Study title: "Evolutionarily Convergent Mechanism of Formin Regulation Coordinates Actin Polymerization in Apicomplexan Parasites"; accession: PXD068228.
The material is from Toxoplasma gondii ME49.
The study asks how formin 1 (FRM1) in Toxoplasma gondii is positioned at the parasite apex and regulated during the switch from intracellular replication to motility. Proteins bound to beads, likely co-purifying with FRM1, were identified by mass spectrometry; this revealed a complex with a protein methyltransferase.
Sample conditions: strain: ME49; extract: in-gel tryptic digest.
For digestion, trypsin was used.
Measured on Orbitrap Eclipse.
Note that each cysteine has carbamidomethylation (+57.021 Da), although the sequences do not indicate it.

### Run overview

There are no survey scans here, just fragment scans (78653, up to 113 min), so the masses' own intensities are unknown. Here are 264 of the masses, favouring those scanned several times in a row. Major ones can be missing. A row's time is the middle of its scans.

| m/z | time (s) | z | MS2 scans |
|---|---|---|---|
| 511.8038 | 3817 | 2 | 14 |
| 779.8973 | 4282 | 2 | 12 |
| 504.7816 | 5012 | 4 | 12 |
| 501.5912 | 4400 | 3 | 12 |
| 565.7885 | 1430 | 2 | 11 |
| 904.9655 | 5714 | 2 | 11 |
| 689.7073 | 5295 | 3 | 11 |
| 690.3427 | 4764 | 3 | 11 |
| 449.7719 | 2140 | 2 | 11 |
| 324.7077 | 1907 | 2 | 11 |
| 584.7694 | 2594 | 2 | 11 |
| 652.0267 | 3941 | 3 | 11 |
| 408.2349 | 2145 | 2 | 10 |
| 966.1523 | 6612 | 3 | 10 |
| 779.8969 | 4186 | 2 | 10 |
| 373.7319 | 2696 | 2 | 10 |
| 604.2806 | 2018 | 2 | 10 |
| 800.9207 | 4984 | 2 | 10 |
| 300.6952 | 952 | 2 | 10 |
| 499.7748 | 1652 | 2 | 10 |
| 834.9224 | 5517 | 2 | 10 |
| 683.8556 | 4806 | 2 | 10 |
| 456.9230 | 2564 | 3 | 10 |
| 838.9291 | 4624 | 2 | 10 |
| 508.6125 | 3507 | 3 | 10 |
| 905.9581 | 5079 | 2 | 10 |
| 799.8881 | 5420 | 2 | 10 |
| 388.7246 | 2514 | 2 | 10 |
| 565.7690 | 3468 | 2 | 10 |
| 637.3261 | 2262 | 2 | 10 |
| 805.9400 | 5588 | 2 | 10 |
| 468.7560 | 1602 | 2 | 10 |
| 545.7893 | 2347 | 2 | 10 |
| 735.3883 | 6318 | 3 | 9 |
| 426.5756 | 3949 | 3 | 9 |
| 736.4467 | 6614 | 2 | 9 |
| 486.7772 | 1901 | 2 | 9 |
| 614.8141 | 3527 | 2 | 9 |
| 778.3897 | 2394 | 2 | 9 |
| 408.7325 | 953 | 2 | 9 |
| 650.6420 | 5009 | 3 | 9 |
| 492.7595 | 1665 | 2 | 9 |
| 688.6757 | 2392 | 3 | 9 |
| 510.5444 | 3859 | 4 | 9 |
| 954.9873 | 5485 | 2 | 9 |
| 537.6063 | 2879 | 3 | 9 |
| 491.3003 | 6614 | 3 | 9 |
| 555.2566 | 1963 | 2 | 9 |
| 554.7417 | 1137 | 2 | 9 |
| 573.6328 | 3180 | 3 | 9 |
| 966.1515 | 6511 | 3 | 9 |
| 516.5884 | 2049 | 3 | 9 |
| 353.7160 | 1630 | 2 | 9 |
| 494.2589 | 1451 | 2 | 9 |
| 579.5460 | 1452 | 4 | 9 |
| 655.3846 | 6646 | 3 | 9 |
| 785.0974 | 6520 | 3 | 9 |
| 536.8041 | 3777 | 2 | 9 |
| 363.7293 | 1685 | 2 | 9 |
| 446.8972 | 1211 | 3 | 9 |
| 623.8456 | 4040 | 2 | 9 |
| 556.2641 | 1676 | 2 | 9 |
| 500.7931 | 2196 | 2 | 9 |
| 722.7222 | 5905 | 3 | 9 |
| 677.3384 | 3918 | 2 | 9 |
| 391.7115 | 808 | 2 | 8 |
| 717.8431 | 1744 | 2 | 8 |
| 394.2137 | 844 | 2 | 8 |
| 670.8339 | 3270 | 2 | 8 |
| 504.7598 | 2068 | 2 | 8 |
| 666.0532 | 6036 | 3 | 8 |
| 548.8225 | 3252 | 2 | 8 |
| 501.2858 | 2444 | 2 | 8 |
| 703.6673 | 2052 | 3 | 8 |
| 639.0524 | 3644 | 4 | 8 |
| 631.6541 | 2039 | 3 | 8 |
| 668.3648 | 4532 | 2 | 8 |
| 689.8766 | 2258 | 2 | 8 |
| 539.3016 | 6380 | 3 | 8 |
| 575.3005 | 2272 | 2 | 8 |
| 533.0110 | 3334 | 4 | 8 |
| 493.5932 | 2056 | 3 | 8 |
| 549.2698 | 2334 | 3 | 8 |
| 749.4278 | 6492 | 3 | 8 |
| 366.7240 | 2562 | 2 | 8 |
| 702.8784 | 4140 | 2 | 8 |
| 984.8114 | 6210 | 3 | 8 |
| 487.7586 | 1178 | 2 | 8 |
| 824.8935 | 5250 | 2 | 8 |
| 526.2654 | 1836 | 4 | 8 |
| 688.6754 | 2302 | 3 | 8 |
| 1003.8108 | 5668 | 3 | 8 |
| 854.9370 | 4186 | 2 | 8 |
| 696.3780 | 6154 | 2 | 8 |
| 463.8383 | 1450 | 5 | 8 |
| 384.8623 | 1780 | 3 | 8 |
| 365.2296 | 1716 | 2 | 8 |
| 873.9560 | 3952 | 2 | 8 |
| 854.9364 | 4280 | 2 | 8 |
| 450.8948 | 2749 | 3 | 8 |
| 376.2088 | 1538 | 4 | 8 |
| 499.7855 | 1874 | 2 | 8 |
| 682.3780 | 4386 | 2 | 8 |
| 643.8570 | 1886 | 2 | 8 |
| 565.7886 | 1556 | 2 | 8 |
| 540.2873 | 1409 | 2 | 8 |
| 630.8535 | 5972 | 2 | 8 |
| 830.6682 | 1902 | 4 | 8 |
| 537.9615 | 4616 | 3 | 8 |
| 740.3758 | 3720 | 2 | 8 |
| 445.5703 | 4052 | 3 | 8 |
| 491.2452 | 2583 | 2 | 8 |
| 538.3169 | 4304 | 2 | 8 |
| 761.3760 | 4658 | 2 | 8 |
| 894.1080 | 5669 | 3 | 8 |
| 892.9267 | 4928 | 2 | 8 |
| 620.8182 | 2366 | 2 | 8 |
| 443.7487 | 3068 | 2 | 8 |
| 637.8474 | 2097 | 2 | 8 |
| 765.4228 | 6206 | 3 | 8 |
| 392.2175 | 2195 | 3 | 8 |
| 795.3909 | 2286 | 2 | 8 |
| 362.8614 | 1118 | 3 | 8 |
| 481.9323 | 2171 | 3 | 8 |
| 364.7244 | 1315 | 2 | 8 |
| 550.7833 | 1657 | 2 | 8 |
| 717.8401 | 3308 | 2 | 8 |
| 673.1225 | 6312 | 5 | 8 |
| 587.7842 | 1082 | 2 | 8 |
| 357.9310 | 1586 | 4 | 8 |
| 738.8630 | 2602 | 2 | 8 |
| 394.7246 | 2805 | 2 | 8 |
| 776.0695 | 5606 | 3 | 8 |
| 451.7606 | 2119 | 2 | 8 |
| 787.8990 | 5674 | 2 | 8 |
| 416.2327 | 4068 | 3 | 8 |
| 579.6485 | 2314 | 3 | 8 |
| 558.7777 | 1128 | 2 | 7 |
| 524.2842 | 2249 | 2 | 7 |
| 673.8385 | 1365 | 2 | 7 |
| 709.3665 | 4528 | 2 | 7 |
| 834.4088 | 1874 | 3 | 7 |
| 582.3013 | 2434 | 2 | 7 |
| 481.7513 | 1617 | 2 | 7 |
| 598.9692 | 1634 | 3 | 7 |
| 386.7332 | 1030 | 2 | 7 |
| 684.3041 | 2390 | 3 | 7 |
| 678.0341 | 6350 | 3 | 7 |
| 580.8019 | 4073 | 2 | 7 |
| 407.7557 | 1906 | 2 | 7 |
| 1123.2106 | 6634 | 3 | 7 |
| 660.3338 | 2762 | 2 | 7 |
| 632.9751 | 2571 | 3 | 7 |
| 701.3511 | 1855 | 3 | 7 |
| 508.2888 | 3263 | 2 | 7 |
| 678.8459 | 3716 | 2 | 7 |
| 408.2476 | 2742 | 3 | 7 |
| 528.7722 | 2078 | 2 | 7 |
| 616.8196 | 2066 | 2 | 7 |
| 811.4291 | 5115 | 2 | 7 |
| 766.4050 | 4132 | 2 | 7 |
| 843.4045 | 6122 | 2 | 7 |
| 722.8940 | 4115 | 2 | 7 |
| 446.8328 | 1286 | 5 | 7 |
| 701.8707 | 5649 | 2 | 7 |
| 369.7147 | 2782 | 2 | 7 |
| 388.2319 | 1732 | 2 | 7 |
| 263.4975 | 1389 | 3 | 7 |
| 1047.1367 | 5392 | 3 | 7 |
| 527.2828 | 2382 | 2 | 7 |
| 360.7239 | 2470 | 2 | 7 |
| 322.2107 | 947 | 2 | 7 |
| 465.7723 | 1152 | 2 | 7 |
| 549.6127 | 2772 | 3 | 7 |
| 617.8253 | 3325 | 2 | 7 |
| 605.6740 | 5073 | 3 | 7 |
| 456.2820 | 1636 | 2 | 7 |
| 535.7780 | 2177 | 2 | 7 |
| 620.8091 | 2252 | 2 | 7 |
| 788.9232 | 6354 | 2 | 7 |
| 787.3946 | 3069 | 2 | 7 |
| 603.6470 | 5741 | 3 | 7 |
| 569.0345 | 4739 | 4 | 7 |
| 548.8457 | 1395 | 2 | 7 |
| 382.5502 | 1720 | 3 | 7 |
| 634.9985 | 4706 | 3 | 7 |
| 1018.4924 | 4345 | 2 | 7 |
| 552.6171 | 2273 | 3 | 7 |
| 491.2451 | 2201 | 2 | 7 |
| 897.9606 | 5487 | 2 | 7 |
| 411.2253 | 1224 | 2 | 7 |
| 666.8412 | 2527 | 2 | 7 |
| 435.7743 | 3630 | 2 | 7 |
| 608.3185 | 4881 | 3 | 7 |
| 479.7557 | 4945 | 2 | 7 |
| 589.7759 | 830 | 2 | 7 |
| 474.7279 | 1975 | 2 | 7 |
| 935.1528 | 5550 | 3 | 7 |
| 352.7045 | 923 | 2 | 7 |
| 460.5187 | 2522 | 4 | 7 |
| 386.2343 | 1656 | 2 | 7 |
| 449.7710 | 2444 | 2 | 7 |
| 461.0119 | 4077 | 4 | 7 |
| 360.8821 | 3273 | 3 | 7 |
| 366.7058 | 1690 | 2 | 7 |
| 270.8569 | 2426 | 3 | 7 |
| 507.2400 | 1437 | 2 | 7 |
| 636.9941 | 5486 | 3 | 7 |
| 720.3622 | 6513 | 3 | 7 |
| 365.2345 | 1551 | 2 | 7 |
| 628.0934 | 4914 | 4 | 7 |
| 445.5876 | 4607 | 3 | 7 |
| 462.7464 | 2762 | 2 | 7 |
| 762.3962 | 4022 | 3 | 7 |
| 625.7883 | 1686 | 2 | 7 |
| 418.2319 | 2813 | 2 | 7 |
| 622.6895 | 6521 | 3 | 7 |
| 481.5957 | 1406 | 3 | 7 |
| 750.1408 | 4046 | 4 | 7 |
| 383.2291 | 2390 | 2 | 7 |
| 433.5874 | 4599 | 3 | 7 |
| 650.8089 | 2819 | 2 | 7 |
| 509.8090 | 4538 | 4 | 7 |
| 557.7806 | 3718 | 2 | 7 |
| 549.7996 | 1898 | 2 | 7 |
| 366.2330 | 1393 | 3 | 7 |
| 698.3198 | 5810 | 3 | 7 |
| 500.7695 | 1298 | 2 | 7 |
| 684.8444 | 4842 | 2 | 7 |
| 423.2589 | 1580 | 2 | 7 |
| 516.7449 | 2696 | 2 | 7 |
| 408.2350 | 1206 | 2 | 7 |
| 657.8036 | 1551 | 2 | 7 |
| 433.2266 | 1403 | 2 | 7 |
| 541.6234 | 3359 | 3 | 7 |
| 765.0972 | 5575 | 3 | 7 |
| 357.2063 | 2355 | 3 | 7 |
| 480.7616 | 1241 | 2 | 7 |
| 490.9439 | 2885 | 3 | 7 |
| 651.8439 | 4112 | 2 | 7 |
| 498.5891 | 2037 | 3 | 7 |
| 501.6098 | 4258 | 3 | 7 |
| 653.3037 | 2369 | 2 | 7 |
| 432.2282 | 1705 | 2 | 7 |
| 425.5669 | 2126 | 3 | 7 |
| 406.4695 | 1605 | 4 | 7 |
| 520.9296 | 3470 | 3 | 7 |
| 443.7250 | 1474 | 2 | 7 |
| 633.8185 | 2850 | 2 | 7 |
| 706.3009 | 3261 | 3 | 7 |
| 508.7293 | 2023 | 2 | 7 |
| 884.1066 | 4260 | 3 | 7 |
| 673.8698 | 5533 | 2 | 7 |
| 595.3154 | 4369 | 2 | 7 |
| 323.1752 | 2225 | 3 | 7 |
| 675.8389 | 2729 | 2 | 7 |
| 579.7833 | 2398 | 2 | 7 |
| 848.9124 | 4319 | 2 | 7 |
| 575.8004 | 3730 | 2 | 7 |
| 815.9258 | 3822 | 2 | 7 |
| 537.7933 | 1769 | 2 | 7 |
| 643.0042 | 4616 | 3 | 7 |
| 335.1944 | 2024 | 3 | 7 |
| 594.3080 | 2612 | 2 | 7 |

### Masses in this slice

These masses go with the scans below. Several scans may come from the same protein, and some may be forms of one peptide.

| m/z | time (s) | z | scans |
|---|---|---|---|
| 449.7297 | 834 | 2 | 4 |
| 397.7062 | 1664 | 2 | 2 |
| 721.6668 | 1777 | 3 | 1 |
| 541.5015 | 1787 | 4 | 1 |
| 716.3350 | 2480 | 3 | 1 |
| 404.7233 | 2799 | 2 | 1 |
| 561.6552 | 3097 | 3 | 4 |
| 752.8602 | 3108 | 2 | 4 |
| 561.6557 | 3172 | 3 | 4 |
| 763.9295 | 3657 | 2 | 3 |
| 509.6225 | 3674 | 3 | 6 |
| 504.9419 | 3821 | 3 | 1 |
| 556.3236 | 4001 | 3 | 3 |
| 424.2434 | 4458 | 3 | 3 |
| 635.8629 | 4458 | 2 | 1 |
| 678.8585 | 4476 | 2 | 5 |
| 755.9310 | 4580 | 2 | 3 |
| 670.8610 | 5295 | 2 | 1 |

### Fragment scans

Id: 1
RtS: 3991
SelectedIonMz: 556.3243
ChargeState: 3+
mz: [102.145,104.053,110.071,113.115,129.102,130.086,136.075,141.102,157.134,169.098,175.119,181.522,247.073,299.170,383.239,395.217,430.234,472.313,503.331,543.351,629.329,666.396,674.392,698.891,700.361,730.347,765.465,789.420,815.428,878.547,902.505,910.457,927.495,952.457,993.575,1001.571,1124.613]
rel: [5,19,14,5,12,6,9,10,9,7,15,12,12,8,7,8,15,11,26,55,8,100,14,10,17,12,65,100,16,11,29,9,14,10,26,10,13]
Annotated peaks:
m/z 666.396: y5
m/z 789.420: b7
m/z 765.465: y6
m/z 543.351: b5
m/z 902.505: b8
m/z 993.575: y8
m/z 503.331: y4
m/z 104.053: imm(M)
m/z 175.119: y1
m/z 674.392: b6
m/z 1124.613: y9
m/z 247.073: int MD
m/z 878.547: y7
m/z 472.313: b4
m/z 1001.571: b9
m/z 136.075: imm(Y)
m/z 395.217: b7(2+)
m/z 383.239: y6(2+)
Plausible peptides:
  K(+42.05)TVTAMDIVYSLKR | tentative, 45%
  anything else | tentative, 55%
Source protein: Histone H4 (TGME49_239260, A0A125YHU4), if the peptide is right

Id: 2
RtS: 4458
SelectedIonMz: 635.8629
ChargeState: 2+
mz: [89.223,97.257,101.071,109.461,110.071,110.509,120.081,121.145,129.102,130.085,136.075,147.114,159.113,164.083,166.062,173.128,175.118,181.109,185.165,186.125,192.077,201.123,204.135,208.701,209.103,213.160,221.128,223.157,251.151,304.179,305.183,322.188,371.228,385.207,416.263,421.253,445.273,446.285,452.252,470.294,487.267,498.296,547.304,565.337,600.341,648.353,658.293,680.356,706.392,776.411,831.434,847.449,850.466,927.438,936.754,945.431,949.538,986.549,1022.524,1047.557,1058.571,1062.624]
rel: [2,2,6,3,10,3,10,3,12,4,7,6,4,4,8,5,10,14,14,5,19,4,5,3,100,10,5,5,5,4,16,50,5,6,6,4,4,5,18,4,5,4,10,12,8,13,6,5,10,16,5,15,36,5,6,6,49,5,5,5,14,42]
Annotated peaks:
m/z 209.103: b2
m/z 322.188: b3
m/z 949.538: y9
m/z 1062.624: y10
m/z 850.466: y8
m/z 452.252: y4
m/z 305.183: y3
m/z 776.411: y7-NH3
m/z 181.109: a2
m/z 185.165: int IV-CO
m/z 565.337: y5
m/z 129.102: y1-H2O
m/z 120.081: imm(F)
m/z 706.392: b7
m/z 213.160: int IV
m/z 110.071: imm(H)
m/z 600.341: y11(2+)
m/z 147.114: y1
m/z 385.207: int VGLD
m/z 204.135: y2
m/z 223.157: int HI-CO
m/z 680.356: y6
m/z 251.151: int HI
m/z 186.125: y2-H2O
m/z 130.085: y1-NH3
m/z 421.253: b4
m/z 304.179: b3-H2O
Plausible peptides:
  AHIVGLDIFTGK | firm, 99%
Source protein: Eukaryotic translation initiation factor 5A (TGME49_251810, A0A125YIS4)

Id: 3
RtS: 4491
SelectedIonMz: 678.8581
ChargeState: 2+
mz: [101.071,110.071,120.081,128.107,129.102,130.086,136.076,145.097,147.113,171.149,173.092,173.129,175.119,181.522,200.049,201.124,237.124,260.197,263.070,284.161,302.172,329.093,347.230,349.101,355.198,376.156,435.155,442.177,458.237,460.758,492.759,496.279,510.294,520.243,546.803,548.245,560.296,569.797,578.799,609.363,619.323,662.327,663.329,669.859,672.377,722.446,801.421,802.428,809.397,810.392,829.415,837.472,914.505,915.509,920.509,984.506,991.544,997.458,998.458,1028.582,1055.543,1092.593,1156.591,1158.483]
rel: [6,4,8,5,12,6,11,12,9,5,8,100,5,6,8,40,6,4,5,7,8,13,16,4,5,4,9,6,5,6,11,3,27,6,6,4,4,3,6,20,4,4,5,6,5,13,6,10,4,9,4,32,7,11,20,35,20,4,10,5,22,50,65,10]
Annotated peaks:
m/z 173.129: a2
m/z 1156.591: y10
m/z 1092.593: y10-CH4SO
m/z 201.124: b2
m/z 984.506: y8
m/z 837.472: y7
m/z 510.294: y4
m/z 1055.543: y9
m/z 920.509: y8-CH4SO
m/z 609.363: y5
m/z 991.544: y9-CH4SO
m/z 347.230: y3
m/z 722.446: y6
m/z 129.102: y1-H2O
m/z 145.097: int TA-CO
m/z 136.076: imm(Y)
m/z 492.759: y8(2+)
m/z 147.113: y1
m/z 435.155: int TAM(+15.99)D
m/z 173.092: int TA
m/z 302.172: b3
m/z 284.161: b3-H2O
m/z 669.859: parent-H2O(2+)
m/z 460.758: y8-CH4SO(2+)
m/z 578.799: y10(2+)
m/z 546.803: y10-CH4SO(2+)
m/z 130.086: y1-NH3
m/z 520.243: b5
m/z 355.198: b4-H2O
m/z 263.070: int M(+15.99)D
m/z 376.156: int M(+15.99)DI
m/z 619.323: y11-H2O(2+)
m/z 829.415: b8-H2O
m/z 260.197: y2
m/z 569.797: y10-H2O(2+)
Plausible peptides:
  TVTAM(+15.99)DIVYSLK | firm, 99%
Source protein: Histone H4 (TGME49_239260, A0A125YHU4)

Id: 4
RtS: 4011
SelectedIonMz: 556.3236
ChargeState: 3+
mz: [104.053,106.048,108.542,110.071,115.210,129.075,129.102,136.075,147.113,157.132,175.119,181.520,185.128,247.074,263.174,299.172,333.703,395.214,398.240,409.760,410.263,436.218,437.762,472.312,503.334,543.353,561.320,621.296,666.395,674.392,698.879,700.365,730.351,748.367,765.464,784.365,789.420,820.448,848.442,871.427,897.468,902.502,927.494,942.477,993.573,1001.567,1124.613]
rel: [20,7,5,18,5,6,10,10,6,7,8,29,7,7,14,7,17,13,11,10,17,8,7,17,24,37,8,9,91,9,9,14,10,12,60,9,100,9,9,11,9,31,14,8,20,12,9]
Annotated peaks:
m/z 789.420: b7
m/z 666.395: y5
m/z 765.464: y6
m/z 543.353: b5
m/z 902.502: b8
m/z 503.334: y4
m/z 993.573: y8
m/z 104.053: imm(M)
m/z 472.312: b4
m/z 333.703: y5(2+)
m/z 263.174: b5-H2O(2+)
m/z 395.214: b7(2+)
m/z 1001.567: b9
m/z 136.075: imm(Y)
m/z 674.392: b6
m/z 1124.613: y9
m/z 175.119: y1
m/z 247.074: int MD
Plausible peptides:
  K(+42.05)TVTAMDIVYSLKR | fair, 65%
  anything else | speculative, 35%
Source protein: Histone H4 (TGME49_239260, A0A125YHU4), if the peptide is right

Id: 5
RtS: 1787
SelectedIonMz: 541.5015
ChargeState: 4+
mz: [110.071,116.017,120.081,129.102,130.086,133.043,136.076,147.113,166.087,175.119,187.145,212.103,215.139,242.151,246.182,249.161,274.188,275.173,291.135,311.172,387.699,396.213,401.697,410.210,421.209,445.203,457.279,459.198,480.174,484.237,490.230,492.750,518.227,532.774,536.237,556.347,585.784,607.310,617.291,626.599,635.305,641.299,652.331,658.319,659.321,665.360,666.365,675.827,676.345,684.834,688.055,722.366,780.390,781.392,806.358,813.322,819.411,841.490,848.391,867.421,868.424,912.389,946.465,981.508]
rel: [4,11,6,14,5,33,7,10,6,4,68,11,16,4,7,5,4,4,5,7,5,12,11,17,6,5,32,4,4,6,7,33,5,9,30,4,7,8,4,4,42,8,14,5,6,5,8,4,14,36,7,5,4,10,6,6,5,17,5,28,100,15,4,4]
Annotated peaks:
m/z 635.305: b5
m/z 684.834: y12(2+)
m/z 133.043: imm(C(cam))
m/z 457.279: y4
m/z 536.237: b4
m/z 129.102: y1-H2O
m/z 147.113: y1
m/z 607.310: a5
m/z 136.076: imm(Y)
m/z 311.172: int VPN
m/z 246.182: y2
m/z 585.784: y10(2+)
m/z 421.209: b3
m/z 518.227: b4-H2O
m/z 130.086: y1-NH3
m/z 946.465: y8
m/z 617.291: b5-H2O
m/z 110.071: imm(H)
m/z 675.827: y12-H2O(2+)
m/z 556.347: y5
Plausible peptides:
  KYEDVCPTSHNM(+15.99)EVPNVK | firm, 99%
Source protein: Eukaryotic translation initiation factor 5A (TGME49_251810, A0A125YIS4)

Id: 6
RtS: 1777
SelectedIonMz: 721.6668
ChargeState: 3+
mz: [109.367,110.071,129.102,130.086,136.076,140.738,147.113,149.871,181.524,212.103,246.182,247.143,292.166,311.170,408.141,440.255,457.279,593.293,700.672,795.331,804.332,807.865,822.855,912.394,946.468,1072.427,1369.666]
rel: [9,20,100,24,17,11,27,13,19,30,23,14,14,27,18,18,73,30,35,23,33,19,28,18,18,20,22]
The same neutral mass as scan 5, in a different charge state and at about the same time. Shared peaks include that scan's y1, y2, y4 and y8.
Annotated peaks:
m/z 129.102: y1-H2O
m/z 457.279: y4
m/z 804.332: b13(2+)
m/z 212.103: int PN
m/z 147.113: y1
m/z 311.170: int VPN
m/z 130.086: y1-NH3
m/z 795.331: b6
m/z 246.182: y2
m/z 110.071: imm(H)
m/z 408.141: int YED
m/z 440.255: y4-NH3
m/z 946.468: y8
m/z 136.076: imm(Y)
m/z 292.166: b2
Plausible peptides:
  KYEDVCPTSHNM(+15.99)EVPNVK | good, 90%
Source protein: Eukaryotic translation initiation factor 5A (TGME49_251810, A0A125YIS4)

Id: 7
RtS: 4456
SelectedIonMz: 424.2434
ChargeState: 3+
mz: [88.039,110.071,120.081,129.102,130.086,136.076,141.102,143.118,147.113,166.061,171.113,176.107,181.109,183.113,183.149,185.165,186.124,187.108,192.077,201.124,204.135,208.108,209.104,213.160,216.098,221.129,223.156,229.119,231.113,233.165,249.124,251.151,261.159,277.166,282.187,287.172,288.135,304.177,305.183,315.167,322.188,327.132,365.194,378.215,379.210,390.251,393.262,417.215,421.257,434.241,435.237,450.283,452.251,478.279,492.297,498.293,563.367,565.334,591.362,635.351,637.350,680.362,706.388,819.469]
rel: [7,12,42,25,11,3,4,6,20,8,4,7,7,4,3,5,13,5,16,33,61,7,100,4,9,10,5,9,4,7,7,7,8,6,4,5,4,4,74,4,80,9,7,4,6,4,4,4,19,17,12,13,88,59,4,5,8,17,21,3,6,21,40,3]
The same neutral mass as scan 2, at another charge and at about the same time. Shared peaks include that scan's b4, b7, y1, y2, y3, y4, y5 and y6.
Annotated peaks:
m/z 209.104: b2
m/z 452.251: y4
m/z 322.188: b3
m/z 305.183: y3
m/z 204.135: y2
m/z 478.279: b5
m/z 120.081: imm(F)
m/z 706.388: b7
m/z 201.124: int LD-CO
m/z 129.102: y1-H2O
m/z 680.362: y6
m/z 591.362: b6
m/z 147.113: y1
m/z 421.257: b4
m/z 434.241: y4-H2O
m/z 565.334: y5
m/z 186.124: y2-H2O
m/z 450.283: a5
m/z 110.071: imm(H)
m/z 130.086: y1-NH3
m/z 221.129: int FT-CO
m/z 229.119: int LD
m/z 261.159: int IF
m/z 563.367: a6
m/z 233.165: int IF-CO
m/z 249.124: int FT
m/z 181.109: a2
m/z 251.151: int HI
m/z 88.039: imm(D)
m/z 143.118: int GL-CO
m/z 287.172: y3-H2O
m/z 185.165: int IV-CO
m/z 187.108: y2-NH3
m/z 223.156: int HI-CO
m/z 231.113: int FT-H2O
m/z 393.262: a4
m/z 213.160: int IV
m/z 304.177: b3-H2O
m/z 171.113: int GL
m/z 819.469: b8
Plausible peptides:
  AHIVGLDIFTGK | firm, 99%
Source protein: Eukaryotic translation initiation factor 5A (TGME49_251810, A0A125YIS4)

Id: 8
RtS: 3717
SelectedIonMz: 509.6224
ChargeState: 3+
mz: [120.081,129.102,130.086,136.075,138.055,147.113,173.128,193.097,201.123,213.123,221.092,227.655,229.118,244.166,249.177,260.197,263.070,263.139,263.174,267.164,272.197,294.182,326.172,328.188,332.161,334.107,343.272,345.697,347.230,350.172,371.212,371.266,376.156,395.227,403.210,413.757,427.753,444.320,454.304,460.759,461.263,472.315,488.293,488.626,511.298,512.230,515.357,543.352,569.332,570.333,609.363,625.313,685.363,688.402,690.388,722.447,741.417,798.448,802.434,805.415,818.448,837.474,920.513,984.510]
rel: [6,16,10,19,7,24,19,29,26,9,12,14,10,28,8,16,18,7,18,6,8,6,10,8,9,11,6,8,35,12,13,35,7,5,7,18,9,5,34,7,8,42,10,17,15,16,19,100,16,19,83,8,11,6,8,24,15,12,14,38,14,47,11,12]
Compared with scan 3, the neutral mass is about 170.14 Da heavier. Shared peaks include scan 3's y1, y2, y3, y5, y6, y7 and y8. Moved by the same mass: scan 3's b2 to 371.266 (b3 here), b3 to 472.315 (b4 here), b5 to 690.388 (b6 here).
Annotated peaks:
m/z 543.352: b5
m/z 609.363: y5
m/z 837.474: y7
m/z 472.315: b4
m/z 805.415: b7
m/z 347.230: y3
m/z 371.266: b3
m/z 454.304: b4-H2O
m/z 201.123: int TV
m/z 147.113: y1
m/z 722.447: y6
m/z 515.357: a5
m/z 136.075: imm(Y)
m/z 173.128: int TV-CO
m/z 263.070: int M(+15.99)D
m/z 263.174: b5-H2O(2+)
m/z 129.102: y1-H2O
m/z 260.197: y2
m/z 741.417: b7-CH4SO
m/z 227.655: b4-H2O(2+)
m/z 350.172: int VYS
m/z 984.510: y8
m/z 920.513: y8-CH4SO
m/z 334.107: int AM(+15.99)D
m/z 130.086: y1-NH3
m/z 229.118: int DI
m/z 488.293: parent-CH4SO(3+)
m/z 332.161: int VYS-H2O
m/z 345.697: b6(2+)
m/z 690.388: b6
m/z 328.188: int DIV
m/z 272.197: b2
m/z 263.139: int VY
m/z 403.210: b7(2+)
m/z 376.156: int M(+15.99)DI
m/z 343.272: a3
m/z 444.320: a4
Plausible peptides:
  K(+42.05)TVTAM(+15.99)DIVYSLK | good, 85%
  anything else | speculative, 15%
Source protein: Histone H4 (TGME49_239260, A0A125YHU4)

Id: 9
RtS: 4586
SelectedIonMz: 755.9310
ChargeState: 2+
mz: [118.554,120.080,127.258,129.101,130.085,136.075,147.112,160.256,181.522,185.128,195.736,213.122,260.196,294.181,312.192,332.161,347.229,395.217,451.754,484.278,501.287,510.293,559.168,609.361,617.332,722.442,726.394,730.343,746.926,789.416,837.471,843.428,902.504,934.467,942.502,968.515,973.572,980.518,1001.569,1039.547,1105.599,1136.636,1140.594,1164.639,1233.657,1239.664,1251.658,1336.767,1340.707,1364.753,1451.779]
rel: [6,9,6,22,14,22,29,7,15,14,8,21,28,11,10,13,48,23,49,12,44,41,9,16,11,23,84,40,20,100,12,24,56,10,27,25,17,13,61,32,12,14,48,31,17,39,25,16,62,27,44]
Relative to scan 8, the neutral mass is about 16.00 Da lighter. The peaks in common include that scan's y1, y2, y3, y5, y6 and y7. Moved by the same mass, divided by the ion's charge: that scan's b7 to 789.416, b7(2+) to 395.217, y8 to 968.515.
Annotated peaks:
m/z 789.416: b7
m/z 1340.707: y12
m/z 1001.569: b9
m/z 902.504: b8
m/z 451.754: b8(2+)
m/z 1140.594: y10
m/z 347.229: y3
m/z 501.287: b9(2+)
m/z 510.293: y4
m/z 1239.664: y11
m/z 1039.547: y9
m/z 1164.639: b10
m/z 147.112: y1
m/z 260.196: y2
m/z 1364.753: b12
m/z 1251.658: b11
m/z 968.515: y8
m/z 722.442: y6
m/z 395.217: b7(2+)
m/z 129.101: y1-H2O
m/z 136.075: imm(Y)
m/z 746.926: parent-H2O(2+)
m/z 973.572: a9
m/z 1233.657: b11-H2O
m/z 609.361: y5
m/z 1136.636: a10
m/z 130.085: y1-NH3
m/z 837.471: y7
m/z 617.332: b11-H2O(2+)
Plausible peptides:
  K(+42.05)TVTAMDIVYSLK | good, 90%
Source protein: Histone H4 (TGME49_239260, A0A125YHU4)

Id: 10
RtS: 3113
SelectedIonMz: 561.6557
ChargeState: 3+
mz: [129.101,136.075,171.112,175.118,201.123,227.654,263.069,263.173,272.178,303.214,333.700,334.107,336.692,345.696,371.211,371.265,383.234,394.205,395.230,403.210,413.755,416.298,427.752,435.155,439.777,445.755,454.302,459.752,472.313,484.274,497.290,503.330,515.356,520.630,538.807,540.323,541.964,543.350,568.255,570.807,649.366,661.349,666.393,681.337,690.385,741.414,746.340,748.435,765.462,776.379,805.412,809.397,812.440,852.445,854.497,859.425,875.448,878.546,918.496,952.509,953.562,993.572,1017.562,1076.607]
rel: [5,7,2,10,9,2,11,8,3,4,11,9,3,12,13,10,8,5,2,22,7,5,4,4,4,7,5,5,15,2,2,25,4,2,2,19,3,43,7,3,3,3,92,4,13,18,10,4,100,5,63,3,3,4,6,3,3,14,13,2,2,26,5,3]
Against scan 8, this peptide measures about 156.10 Da heavier. Shared peaks include that scan's b3, b4, b5, b6, b6(2+), b7 and b7(2+). Shifted by that mass: that scan's y1 to 303.214 (y2 here), y2 to 416.298 (y3 here), y3 to 503.330 (y4 here), y5 to 765.462 (y6 here), y6 to 878.546 (y7 here).
Annotated peaks:
m/z 765.462: y6
m/z 666.393: y5
m/z 805.412: b7
m/z 543.350: b5
m/z 993.572: y8
m/z 503.330: y4
m/z 403.210: b7(2+)
m/z 540.323: parent-CH4SO(3+)
m/z 741.414: b7-CH4SO
m/z 472.313: b4
m/z 878.546: y7
m/z 918.496: b8
m/z 690.385: b6
m/z 345.696: b6(2+)
m/z 333.700: y5(2+)
m/z 263.069: int M(+15.99)D
m/z 175.118: y1
m/z 371.265: b3
m/z 201.123: int TV
m/z 334.107: int AM(+15.99)D
m/z 383.234: y6(2+)
m/z 263.173: b5-H2O(2+)
m/z 136.075: imm(Y)
m/z 854.497: b8-CH4SO
m/z 1017.562: b9
m/z 454.302: b4-H2O
m/z 416.298: y3
m/z 459.752: b8(2+)
m/z 394.205: b7-H2O(2+)
m/z 435.155: int TAM(+15.99)D
m/z 748.435: y6-NH3
m/z 439.777: y7(2+)
m/z 515.356: a5
m/z 303.214: y2
m/z 649.366: y5-NH3
m/z 272.178: b5(2+)
m/z 336.692: b6-H2O(2+)
m/z 570.807: y9(2+)
m/z 1076.607: y9-CH4SO
m/z 953.562: b9-CH4SO
m/z 538.807: y9-CH4SO(2+)
m/z 497.290: y8(2+)
m/z 227.654: b4-H2O(2+)
Plausible peptides:
  K(+42.05)TVTAM(+15.99)DIVYSLKR | fair, 65%
  anything else | speculative, 35%
Source protein: Histone H4 (TGME49_239260, A0A125YHU4), if the peptide is right

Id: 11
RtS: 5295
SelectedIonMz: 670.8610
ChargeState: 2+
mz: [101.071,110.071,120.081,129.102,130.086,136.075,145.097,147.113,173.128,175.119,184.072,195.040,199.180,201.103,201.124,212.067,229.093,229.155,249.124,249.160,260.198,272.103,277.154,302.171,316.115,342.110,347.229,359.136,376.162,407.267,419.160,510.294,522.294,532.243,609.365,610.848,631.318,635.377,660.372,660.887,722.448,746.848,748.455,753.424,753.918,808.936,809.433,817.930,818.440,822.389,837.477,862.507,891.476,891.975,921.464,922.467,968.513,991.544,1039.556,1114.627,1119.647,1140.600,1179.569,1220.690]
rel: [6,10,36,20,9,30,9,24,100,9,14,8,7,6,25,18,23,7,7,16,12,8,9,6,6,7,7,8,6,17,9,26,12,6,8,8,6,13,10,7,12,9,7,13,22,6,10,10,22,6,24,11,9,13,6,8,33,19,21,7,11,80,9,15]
Relative to scan 3, this peptide measures about 15.99 Da lighter. Recurring here: scan 3's b3, y1, y2, y3, y4, y5, y6 and y7. Moved by the same mass: that scan's y8 to 968.513, y9 to 1039.556, y10 to 1140.600.
Annotated peaks:
m/z 173.128: a2
m/z 1140.600: y10
m/z 968.513: y8
m/z 136.075: imm(Y)
m/z 510.294: y4
m/z 201.124: b2
m/z 837.477: y7
m/z 147.113: y1
m/z 1039.556: y9
m/z 129.102: y1-H2O
m/z 260.198: y2
m/z 722.448: y6
m/z 130.086: y1-NH3
m/z 419.160: int TAMD
m/z 609.365: y5
m/z 347.229: y3
m/z 302.171: b3
Plausible peptides:
  TVTAMDIVYSLK | firm, 99%
Source protein: Histone H4 (TGME49_239260, A0A125YHU4)

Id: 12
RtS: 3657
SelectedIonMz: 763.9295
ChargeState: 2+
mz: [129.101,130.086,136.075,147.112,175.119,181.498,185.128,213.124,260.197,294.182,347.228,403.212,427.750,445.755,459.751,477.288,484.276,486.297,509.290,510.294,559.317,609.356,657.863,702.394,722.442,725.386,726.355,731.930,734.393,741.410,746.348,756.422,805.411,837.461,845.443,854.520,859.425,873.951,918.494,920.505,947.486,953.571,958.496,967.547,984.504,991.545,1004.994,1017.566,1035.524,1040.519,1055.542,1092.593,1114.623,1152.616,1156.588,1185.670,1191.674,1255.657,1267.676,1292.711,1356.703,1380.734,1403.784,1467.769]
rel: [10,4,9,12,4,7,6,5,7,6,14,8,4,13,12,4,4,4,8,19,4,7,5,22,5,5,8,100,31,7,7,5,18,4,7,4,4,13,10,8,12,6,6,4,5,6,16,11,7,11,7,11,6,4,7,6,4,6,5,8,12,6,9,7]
The same neutral mass as scan 8, in a different charge state. The peaks in common include that scan's b7(2+), y1, y2, y3, y5, y6, y7 and y8.
Annotated peaks:
m/z 731.930: parent-CH4SO(2+)
m/z 510.294: y4
m/z 805.411: b7
m/z 347.228: y3
m/z 1356.703: y12
m/z 459.751: b8(2+)
m/z 147.112: y1
m/z 1017.566: b9
m/z 1092.593: y10-CH4SO
m/z 918.494: b8
m/z 129.101: y1-H2O
m/z 136.075: imm(Y)
m/z 509.290: b9(2+)
m/z 920.505: y8-CH4SO
m/z 1292.711: y12-CH4SO
m/z 403.212: b7(2+)
m/z 260.197: y2
m/z 741.410: b7-CH4SO
m/z 1055.542: y9
m/z 1156.588: y10
m/z 609.356: y5
m/z 991.545: y9-CH4SO
m/z 1255.657: y11
m/z 1380.734: b12
m/z 722.442: y6
m/z 984.504: y8
m/z 837.461: y7
m/z 130.086: y1-NH3
Plausible peptides:
  K(+42.05)TVTAM(+15.99)DIVYSLK | good, 90%
Source protein: Histone H4 (TGME49_239260, A0A125YHU4)

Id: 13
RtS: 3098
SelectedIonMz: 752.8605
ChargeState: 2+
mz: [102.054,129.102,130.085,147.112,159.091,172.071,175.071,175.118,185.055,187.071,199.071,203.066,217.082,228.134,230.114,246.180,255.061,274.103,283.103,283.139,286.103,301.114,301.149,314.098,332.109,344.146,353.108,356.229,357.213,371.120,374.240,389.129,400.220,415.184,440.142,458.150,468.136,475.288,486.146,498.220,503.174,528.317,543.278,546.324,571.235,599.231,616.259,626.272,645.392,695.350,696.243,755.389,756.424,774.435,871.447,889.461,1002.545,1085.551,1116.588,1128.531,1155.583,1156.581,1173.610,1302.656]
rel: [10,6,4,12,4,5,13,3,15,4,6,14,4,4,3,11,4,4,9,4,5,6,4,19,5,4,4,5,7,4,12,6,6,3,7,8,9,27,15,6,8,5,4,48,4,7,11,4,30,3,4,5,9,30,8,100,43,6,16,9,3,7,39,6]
Annotated peaks:
m/z 889.461: y8
m/z 546.324: y5
m/z 1002.545: y9
m/z 1173.610: y11
m/z 774.435: y7
m/z 645.392: y6
m/z 475.288: y4
m/z 314.098: b3-H2O
m/z 1116.588: y10
m/z 486.146: b5-NH3
m/z 185.055: b2-H2O
m/z 203.066: b2
m/z 175.071: a2
m/z 374.240: y3
m/z 147.112: y1
m/z 246.180: y2
m/z 616.259: b6
m/z 102.054: imm(E)
m/z 283.103: int EGN-H2O
m/z 756.424: y7-H2O
m/z 871.447: y8-H2O
m/z 503.174: b5
m/z 1156.581: y11-NH3
m/z 357.213: y3-NH3
m/z 599.231: b6-NH3
m/z 301.114: int EGN
m/z 389.129: b4
m/z 129.102: y1-H2O
m/z 400.220: int VATQ
m/z 199.071: int SE-H2O
m/z 1302.656: y12
m/z 332.109: b3
m/z 528.317: y5-H2O
m/z 356.229: y3-H2O
m/z 172.071: int GN
m/z 283.139: int ATQ-H2O
m/z 344.146: int DEV
m/z 217.082: int SE
m/z 301.149: int ATQ
m/z 228.134: int NL
m/z 187.071: int EG
m/z 274.103: int SEG
m/z 371.120: b4-H2O
m/z 130.085: y1-NH3
m/z 415.184: int DEVA
m/z 230.114: int TQ
m/z 695.350: y13(2+)
Plausible peptides:
  DSEGNLDEVATQVK | firm, 99%
Source protein: Eukaryotic translation initiation factor 5A (TGME49_251810, A0A125YIS4)

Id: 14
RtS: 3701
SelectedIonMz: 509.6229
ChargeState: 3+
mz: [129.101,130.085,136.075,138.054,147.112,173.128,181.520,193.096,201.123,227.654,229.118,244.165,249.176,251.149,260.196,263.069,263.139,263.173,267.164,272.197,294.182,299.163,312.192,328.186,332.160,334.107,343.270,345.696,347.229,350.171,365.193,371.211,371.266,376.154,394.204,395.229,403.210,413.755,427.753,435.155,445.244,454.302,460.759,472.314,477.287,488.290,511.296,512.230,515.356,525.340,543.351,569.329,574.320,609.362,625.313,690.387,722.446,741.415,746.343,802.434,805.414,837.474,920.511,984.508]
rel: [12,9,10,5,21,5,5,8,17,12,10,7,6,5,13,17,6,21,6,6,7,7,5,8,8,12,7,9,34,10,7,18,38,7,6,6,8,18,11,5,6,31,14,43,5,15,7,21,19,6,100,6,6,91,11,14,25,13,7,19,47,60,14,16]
Same precursor as scan 8 and at about the same time. Shared peaks include scan 8's b7(2+), y1, y2, y3, y5, y6, y7 and y8.
Annotated peaks:
m/z 543.351: b5
m/z 609.362: y5
m/z 837.474: y7
m/z 805.414: b7
m/z 472.314: b4
m/z 371.266: b3
m/z 347.229: y3
m/z 454.302: b4-H2O
m/z 722.446: y6
m/z 263.173: b5-H2O(2+)
m/z 147.112: y1
m/z 515.356: a5
m/z 201.123: int TV
m/z 263.069: int M(+15.99)D
m/z 984.508: y8
m/z 488.290: parent-CH4SO(3+)
m/z 920.511: y8-CH4SO
m/z 690.387: b6
m/z 741.415: b7-CH4SO
m/z 260.196: y2
m/z 129.101: y1-H2O
m/z 334.107: int AM(+15.99)D
m/z 227.654: b4-H2O(2+)
m/z 136.075: imm(Y)
m/z 350.171: int VYS
m/z 229.118: int DI
m/z 130.085: y1-NH3
m/z 345.696: b6(2+)
m/z 328.186: int DIV
m/z 332.160: int VYS-H2O
m/z 403.210: b7(2+)
m/z 376.154: int M(+15.99)DI
m/z 343.270: a3
m/z 525.340: b5-H2O
m/z 272.197: b2
m/z 263.139: int VY
m/z 394.204: b7-H2O(2+)
m/z 173.128: int TV-CO
m/z 435.155: int TAM(+15.99)D
Plausible peptides:
  K(+42.05)TVTAM(+15.99)DIVYSLK | good, 85%
  anything else | speculative, 15%
Source protein: Histone H4 (TGME49_239260, A0A125YHU4)

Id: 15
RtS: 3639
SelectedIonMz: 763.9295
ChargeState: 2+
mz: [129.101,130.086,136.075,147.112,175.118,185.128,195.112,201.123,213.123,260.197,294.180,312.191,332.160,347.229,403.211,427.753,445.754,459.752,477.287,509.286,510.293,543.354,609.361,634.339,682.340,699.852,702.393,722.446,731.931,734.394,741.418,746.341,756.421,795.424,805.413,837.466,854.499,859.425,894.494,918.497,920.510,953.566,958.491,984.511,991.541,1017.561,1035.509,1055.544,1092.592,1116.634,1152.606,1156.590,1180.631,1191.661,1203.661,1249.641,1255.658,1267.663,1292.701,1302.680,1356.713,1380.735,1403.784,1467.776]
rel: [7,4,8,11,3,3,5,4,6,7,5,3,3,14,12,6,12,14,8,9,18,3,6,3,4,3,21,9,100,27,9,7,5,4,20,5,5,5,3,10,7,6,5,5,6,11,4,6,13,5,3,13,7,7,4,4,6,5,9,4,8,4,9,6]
Same precursor as scan 12 and at about the same time. Shared peaks include scan 12's y5, y6, y7, y8, y9, y10, y11 and y12.
Annotated peaks:
m/z 731.931: parent-CH4SO(2+)
m/z 805.413: b7
m/z 510.293: y4
m/z 459.752: b8(2+)
m/z 347.229: y3
m/z 1092.592: y10-CH4SO
m/z 1156.590: y10
m/z 403.211: b7(2+)
m/z 1017.561: b9
m/z 147.112: y1
m/z 918.497: b8
m/z 722.446: y6
m/z 741.418: b7-CH4SO
m/z 509.286: b9(2+)
m/z 1356.713: y12
m/z 136.075: imm(Y)
m/z 260.197: y2
m/z 1180.631: b10
m/z 129.101: y1-H2O
m/z 920.510: y8-CH4SO
m/z 1191.661: y11-CH4SO
m/z 991.541: y9-CH4SO
m/z 1055.544: y9
m/z 953.566: b9-CH4SO
m/z 1255.658: y11
m/z 609.361: y5
m/z 1116.634: b10-CH4SO
m/z 854.499: b8-CH4SO
m/z 984.511: y8
m/z 837.466: y7
m/z 1267.663: b11
m/z 1203.661: b11-CH4SO
m/z 130.086: y1-NH3
m/z 1380.735: b12
m/z 1249.641: b11-H2O
m/z 543.354: b5
m/z 634.339: b11(2+)
Plausible peptides:
  K(+42.05)TVTAM(+15.99)DIVYSLK | good, 90%
Source protein: Histone H4 (TGME49_239260, A0A125YHU4)

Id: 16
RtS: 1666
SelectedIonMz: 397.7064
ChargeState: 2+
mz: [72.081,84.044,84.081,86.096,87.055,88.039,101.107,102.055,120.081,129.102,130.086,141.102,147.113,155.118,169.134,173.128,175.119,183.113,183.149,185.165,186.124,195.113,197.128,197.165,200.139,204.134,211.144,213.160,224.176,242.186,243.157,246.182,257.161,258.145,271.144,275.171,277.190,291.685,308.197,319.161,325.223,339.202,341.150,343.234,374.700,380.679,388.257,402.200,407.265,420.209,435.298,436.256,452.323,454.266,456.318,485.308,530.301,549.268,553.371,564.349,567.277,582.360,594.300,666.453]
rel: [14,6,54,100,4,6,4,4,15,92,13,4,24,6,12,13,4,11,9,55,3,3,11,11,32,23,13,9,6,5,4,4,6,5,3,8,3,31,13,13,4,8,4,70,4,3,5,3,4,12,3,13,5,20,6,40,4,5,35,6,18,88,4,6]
Annotated peaks:
m/z 86.096: imm(L/I)
m/z 129.102: y1-H2O
m/z 84.081: imm(K-NH3)
m/z 200.139: a2
m/z 147.113: y1
m/z 204.134: y2
m/z 567.277: y5
m/z 120.081: imm(F)
m/z 319.161: y3
m/z 130.086: y1-NH3
m/z 420.209: y4
m/z 88.039: imm(D)
m/z 549.268: y5-H2O
m/z 101.107: imm(K)
m/z 87.055: a1
m/z 402.200: y4-H2O
m/z 186.124: y2-H2O
Plausible peptides:
  NLFTDGK | firm, 99%
Source protein: Eukaryotic translation initiation factor 5A (TGME49_251810, A0A125YIS4)
Another precursor seems to contribute: KLPLPVK [z=2] - b2 242.186, y2 246.182, y3 343.234, b4 452.323, y4 456.318, y5 553.371, y6 666.453

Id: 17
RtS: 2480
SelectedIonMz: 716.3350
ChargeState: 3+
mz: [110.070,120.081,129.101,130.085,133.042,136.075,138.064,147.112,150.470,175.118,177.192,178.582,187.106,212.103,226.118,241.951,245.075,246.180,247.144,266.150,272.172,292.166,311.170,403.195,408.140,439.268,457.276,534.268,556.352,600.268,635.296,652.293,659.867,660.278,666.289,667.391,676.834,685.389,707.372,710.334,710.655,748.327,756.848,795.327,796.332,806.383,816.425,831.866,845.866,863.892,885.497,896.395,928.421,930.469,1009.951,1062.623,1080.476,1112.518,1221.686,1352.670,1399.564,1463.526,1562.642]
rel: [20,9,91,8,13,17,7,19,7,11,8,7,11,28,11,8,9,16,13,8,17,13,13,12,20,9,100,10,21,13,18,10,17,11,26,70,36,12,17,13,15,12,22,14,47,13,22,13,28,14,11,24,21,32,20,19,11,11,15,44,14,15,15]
Compared with scan 5, this peptide measures about 15.99 Da lighter. Recurring here: that scan's b5, y1, y2, y4 and y5. Moved by the same mass, divided by the ion's charge: that scan's y8 to 930.469, y12(2+) to 676.834.
Annotated peaks:
m/z 457.276: y4
m/z 129.101: y1-H2O
m/z 796.332: b13(2+)
m/z 1352.670: y12
m/z 676.834: y12(2+)
m/z 930.469: y8
m/z 212.103: int PN
m/z 845.866: b14(2+)
m/z 666.289: b11(2+)
m/z 756.848: y13(2+)
m/z 816.425: y7
m/z 556.352: y5
m/z 928.421: y16(2+)
m/z 110.070: imm(H)
m/z 1009.951: y17(2+)
m/z 408.140: int YED
m/z 147.112: y1
m/z 635.296: b5
m/z 136.075: imm(Y)
m/z 246.180: y2
m/z 710.655: parent-NH3(3+)
m/z 863.892: y15(2+)
m/z 795.327: b6
m/z 311.170: int VPN
m/z 710.334: parent-H2O(3+)
m/z 600.268: b10-H2O(2+)
m/z 133.042: imm(C(cam))
m/z 806.383: y14(2+)
m/z 292.166: b2
m/z 685.389: y6
m/z 748.327: y13-NH3(2+)
m/z 403.195: b3-H2O
m/z 1080.476: b9
m/z 534.268: y9(2+)
m/z 245.075: int ED
m/z 439.268: y4-H2O
m/z 130.085: y1-NH3
Plausible peptides:
  KYEDVCPTSHNMEVPNVK | firm, 99%
Source protein: Eukaryotic translation initiation factor 5A (TGME49_251810, A0A125YIS4)

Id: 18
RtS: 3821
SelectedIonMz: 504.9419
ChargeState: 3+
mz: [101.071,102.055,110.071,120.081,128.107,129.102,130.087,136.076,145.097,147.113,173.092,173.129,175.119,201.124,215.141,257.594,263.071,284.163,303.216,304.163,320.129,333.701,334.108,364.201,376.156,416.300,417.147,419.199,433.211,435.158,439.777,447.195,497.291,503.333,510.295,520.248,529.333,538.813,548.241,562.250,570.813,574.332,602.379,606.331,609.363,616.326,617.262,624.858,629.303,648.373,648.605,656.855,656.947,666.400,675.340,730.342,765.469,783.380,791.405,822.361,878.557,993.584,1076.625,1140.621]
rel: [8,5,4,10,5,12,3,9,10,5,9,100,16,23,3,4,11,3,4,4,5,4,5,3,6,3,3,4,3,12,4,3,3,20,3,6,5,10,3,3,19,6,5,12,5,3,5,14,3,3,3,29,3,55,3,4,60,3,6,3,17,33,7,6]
Relative to scan 3, the neutral mass is about 156.10 Da heavier. The peaks in common include that scan's b2 and b5. Shifted by that mass: scan 3's y1 to 303.216 (y2 here), y2 to 416.300 (y3 here), y3 to 503.333 (y4 here), y4 to 666.400 (y5 here), y5 to 765.469 (y6 here).
Annotated peaks:
m/z 173.129: a2
m/z 765.469: y6
m/z 666.400: y5
m/z 993.584: y8
m/z 656.855: y11(2+)
m/z 201.124: b2
m/z 503.333: y4
m/z 570.813: y9(2+)
m/z 878.557: y7
m/z 175.119: y1
m/z 624.858: y11-CH4SO(2+)
m/z 606.331: y10(2+)
m/z 435.158: int TAM(+15.99)D
m/z 263.071: int M(+15.99)D
m/z 538.813: y9-CH4SO(2+)
m/z 145.097: int TA-CO
m/z 173.092: int TA
m/z 136.076: imm(Y)
m/z 1076.625: y9-CH4SO
m/z 574.332: y10-CH4SO(2+)
m/z 376.156: int M(+15.99)DI
m/z 520.248: b5
m/z 1140.621: y9
m/z 617.262: b6-H2O
m/z 320.129: int TAM(+15.99)
m/z 334.108: int AM(+15.99)D
m/z 303.216: y2
m/z 730.342: b7-H2O
m/z 333.701: y5(2+)
m/z 419.199: int VTAM(+15.99)
m/z 439.777: y7(2+)
m/z 416.300: y3
m/z 497.291: y8(2+)
m/z 284.163: b3-H2O
m/z 447.195: int AM(+15.99)DI
Plausible peptides:
  TVTAM(+15.99)DIVYSLKR | firm, 99%
Source protein: Histone H4 (TGME49_239260, A0A125YHU4)

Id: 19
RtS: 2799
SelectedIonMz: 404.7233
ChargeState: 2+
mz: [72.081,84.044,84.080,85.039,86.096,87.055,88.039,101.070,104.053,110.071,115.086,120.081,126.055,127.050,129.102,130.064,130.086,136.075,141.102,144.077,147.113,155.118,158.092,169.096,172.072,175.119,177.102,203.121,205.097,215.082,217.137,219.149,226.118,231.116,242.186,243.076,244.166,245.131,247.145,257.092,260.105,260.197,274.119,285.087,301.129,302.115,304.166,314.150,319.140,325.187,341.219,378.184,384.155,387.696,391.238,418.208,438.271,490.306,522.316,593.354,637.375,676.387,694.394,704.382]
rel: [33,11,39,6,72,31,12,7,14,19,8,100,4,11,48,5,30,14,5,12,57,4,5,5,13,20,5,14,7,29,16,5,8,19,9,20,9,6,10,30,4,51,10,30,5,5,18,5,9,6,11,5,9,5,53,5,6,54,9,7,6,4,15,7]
Annotated peaks:
m/z 120.081: imm(F)
m/z 86.096: imm(L/I)
m/z 147.113: y1
m/z 490.306: y4
m/z 391.238: y3
m/z 260.197: y2
m/z 129.102: y1-H2O
m/z 84.080: imm(K-NH3)
m/z 72.081: imm(V)
m/z 87.055: a1
m/z 130.086: y1-NH3
m/z 231.116: int VM
m/z 304.166: int GFV
m/z 217.137: int ML-CO
m/z 694.394: y6
m/z 203.121: int VM-CO
m/z 104.053: imm(M)
m/z 172.072: b2
m/z 144.077: a2
m/z 247.145: int FV
m/z 319.140: b3
m/z 242.186: y2-H2O
m/z 205.097: int GF
m/z 637.375: y5
m/z 245.131: int ML
m/z 219.149: int FV-CO
m/z 418.208: b4
m/z 378.184: int FVM
m/z 177.102: int GF-CO
m/z 302.115: b3-NH3
m/z 301.129: b3-H2O
Plausible peptides:
  NGFVMLK | firm, 99%
Source protein: Eukaryotic translation initiation factor 5A (TGME49_251810, A0A125YIS4)

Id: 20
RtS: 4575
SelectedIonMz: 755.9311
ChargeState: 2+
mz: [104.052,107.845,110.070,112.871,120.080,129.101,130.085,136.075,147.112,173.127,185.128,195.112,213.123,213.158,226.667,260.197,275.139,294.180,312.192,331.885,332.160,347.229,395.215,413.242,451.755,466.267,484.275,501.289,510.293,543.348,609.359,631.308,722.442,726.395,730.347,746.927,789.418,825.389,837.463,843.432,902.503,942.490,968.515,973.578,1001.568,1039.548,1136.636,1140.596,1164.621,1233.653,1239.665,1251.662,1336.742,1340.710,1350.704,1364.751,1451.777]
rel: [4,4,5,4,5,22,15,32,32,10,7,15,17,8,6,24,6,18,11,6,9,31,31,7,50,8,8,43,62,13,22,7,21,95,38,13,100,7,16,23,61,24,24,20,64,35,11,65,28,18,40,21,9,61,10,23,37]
The same precursor as scan 9 and at about the same time. Shared peaks include scan 9's y5, y6, y7, y8, y9, y10, y11 and y12.
Annotated peaks:
m/z 789.418: b7
m/z 1140.596: y10
m/z 1001.568: b9
m/z 510.293: y4
m/z 902.503: b8
m/z 1340.710: y12
m/z 451.755: b8(2+)
m/z 501.289: b9(2+)
m/z 1239.665: y11
m/z 1039.548: y9
m/z 136.075: imm(Y)
m/z 147.112: y1
m/z 395.215: b7(2+)
m/z 347.229: y3
m/z 1164.621: b10
m/z 968.515: y8
m/z 260.197: y2
m/z 1364.751: b12
m/z 129.101: y1-H2O
m/z 609.359: y5
m/z 722.442: y6
m/z 1251.662: b11
m/z 973.578: a9
m/z 1233.653: b11-H2O
m/z 837.463: y7
m/z 130.085: y1-NH3
m/z 746.927: parent-H2O(2+)
m/z 543.348: b5
m/z 1136.636: a10
m/z 213.158: int IV
m/z 104.052: imm(M)
Plausible peptides:
  K(+42.05)TVTAMDIVYSLK | good, 90%
Source protein: Histone H4 (TGME49_239260, A0A125YHU4)

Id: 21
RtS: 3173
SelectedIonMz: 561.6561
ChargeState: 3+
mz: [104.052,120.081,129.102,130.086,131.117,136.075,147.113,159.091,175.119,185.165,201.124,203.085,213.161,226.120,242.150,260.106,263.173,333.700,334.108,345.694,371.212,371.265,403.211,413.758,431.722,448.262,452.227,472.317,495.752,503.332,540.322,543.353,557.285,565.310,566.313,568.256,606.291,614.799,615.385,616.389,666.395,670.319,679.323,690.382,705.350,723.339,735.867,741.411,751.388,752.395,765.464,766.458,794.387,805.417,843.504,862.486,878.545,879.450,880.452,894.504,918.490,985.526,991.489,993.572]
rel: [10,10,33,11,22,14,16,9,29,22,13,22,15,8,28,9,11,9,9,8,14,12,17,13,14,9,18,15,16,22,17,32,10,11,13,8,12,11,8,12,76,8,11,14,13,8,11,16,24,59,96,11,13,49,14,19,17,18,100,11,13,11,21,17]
Relative to scan 14, this peptide measures about 156.10 Da heavier. Shared peaks include that scan's b3, b4, b5, b6, b6(2+), b7 and b7(2+). Shifted by that mass: that scan's y3 to 503.332 (y4 here), y5 to 765.464 (y6 here), y6 to 878.545 (y7 here), y7 to 993.572 (y8 here).
Annotated peaks:
m/z 765.464: y6
m/z 666.395: y5
m/z 805.417: b7
m/z 543.353: b5
m/z 175.119: y1
m/z 503.332: y4
m/z 993.572: y8
m/z 540.322: parent-CH4SO(3+)
m/z 878.545: y7
m/z 403.211: b7(2+)
m/z 741.411: b7-CH4SO
m/z 472.317: b4
m/z 690.382: b6
m/z 136.075: imm(Y)
m/z 918.490: b8
m/z 371.265: b3
m/z 263.173: b5-H2O(2+)
m/z 104.052: imm(M)
m/z 334.108: int AM(+15.99)D
m/z 333.700: y5(2+)
m/z 345.694: b6(2+)
Plausible peptides:
  K(+42.05)TVTAM(+15.99)DIVYSLKR | tentative, 60%
  anything else | tentative, 40%
Source protein: Histone H4 (TGME49_239260, A0A125YHU4), if the peptide is right

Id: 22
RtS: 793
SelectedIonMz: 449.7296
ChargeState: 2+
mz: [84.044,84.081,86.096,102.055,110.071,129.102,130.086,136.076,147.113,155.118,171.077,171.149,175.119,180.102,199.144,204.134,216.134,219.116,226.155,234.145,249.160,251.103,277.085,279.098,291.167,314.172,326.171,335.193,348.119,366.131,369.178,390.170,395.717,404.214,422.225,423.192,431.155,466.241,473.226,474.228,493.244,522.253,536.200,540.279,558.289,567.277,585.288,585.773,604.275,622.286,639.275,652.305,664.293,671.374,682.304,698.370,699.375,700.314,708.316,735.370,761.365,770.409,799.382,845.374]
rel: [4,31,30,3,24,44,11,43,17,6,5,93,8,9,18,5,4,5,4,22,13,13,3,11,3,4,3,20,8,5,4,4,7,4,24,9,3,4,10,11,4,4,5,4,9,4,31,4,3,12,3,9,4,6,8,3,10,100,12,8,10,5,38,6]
Annotated peaks:
m/z 700.314: y6
m/z 171.149: a2
m/z 129.102: y1-H2O
m/z 136.076: imm(Y)
m/z 799.382: y7
m/z 84.081: imm(K-NH3)
m/z 585.288: y5
m/z 422.225: y4
m/z 234.145: y2
m/z 335.193: y3
m/z 199.144: b2
m/z 147.113: y1
m/z 251.103: int YS
m/z 130.086: y1-NH3
m/z 279.098: int DY
m/z 348.119: int DYS-H2O
m/z 682.304: y6-H2O
m/z 366.131: int DYS
m/z 216.134: y2-H2O
m/z 314.172: b3
m/z 404.214: y4-H2O
m/z 567.277: y5-H2O
Plausible peptides:
  VVDYSTSK | firm, 99%
Source protein: Eukaryotic translation initiation factor 5A (TGME49_251810, A0A125YIS4)

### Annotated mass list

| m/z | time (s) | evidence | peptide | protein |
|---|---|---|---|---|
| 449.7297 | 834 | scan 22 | VVDYSTSK | Eukaryotic translation initiation factor 5A (A0A125YIS4) |
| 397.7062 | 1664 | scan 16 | NLFTDGK | Eukaryotic translation initiation factor 5A (A0A125YIS4) |
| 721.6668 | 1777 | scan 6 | KYEDVCPTSHNM(+15.99)EVPNVK | Eukaryotic translation initiation factor 5A (A0A125YIS4) |
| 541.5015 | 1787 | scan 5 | KYEDVCPTSHNM(+15.99)EVPNVK | Eukaryotic translation initiation factor 5A (A0A125YIS4) |
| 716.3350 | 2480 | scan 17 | KYEDVCPTSHNMEVPNVK | Eukaryotic translation initiation factor 5A (A0A125YIS4) |
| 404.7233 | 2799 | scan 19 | NGFVMLK | Eukaryotic translation initiation factor 5A (A0A125YIS4) |
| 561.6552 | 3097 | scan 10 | K(+42.05)TVTAM(+15.99)DIVYSLKR (uncertain) | Histone H4 (A0A125YHU4), if the peptide is right |
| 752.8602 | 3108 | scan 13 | DSEGNLDEVATQVK | Eukaryotic translation initiation factor 5A (A0A125YIS4) |
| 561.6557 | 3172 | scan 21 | K(+42.05)TVTAM(+15.99)DIVYSLKR (uncertain) | Histone H4 (A0A125YHU4), if the peptide is right |
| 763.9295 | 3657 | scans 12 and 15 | K(+42.05)TVTAM(+15.99)DIVYSLK | Histone H4 (A0A125YHU4) |
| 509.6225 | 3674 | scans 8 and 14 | K(+42.05)TVTAM(+15.99)DIVYSLK | Histone H4 (A0A125YHU4) |
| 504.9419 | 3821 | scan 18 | TVTAM(+15.99)DIVYSLKR | Histone H4 (A0A125YHU4) |
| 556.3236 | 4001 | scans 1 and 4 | K(+42.05)TVTAMDIVYSLKR (uncertain) | Histone H4 (A0A125YHU4), if the peptide is right |
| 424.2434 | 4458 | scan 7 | AHIVGLDIFTGK | Eukaryotic translation initiation factor 5A (A0A125YIS4) |
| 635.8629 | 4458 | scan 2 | AHIVGLDIFTGK | Eukaryotic translation initiation factor 5A (A0A125YIS4) |
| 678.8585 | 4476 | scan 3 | TVTAM(+15.99)DIVYSLK | Histone H4 (A0A125YHU4) |
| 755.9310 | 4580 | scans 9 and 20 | K(+42.05)TVTAMDIVYSLK | Histone H4 (A0A125YHU4) |
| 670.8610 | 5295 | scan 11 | TVTAMDIVYSLK | Histone H4 (A0A125YHU4) |

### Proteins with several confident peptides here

- Scans 2, 5, 6, 7, 13, 16, 17, 19 and 22: 6 peptides of Eukaryotic translation initiation factor 5A (TGME49_251810, A0A125YIS4). These scans cover residues 30-36, 42-49, 58-87 and 120-140 of its 161 residues.
- Scans 3, 8, 9, 11, 12, 14, 15, 18 and 20: 3 peptides of Histone H4 (TGME49_239260, A0A125YHU4). These scans cover residues 80-93 of its 103 residues. Scans 1, 4, 10 and 21 may belong here too.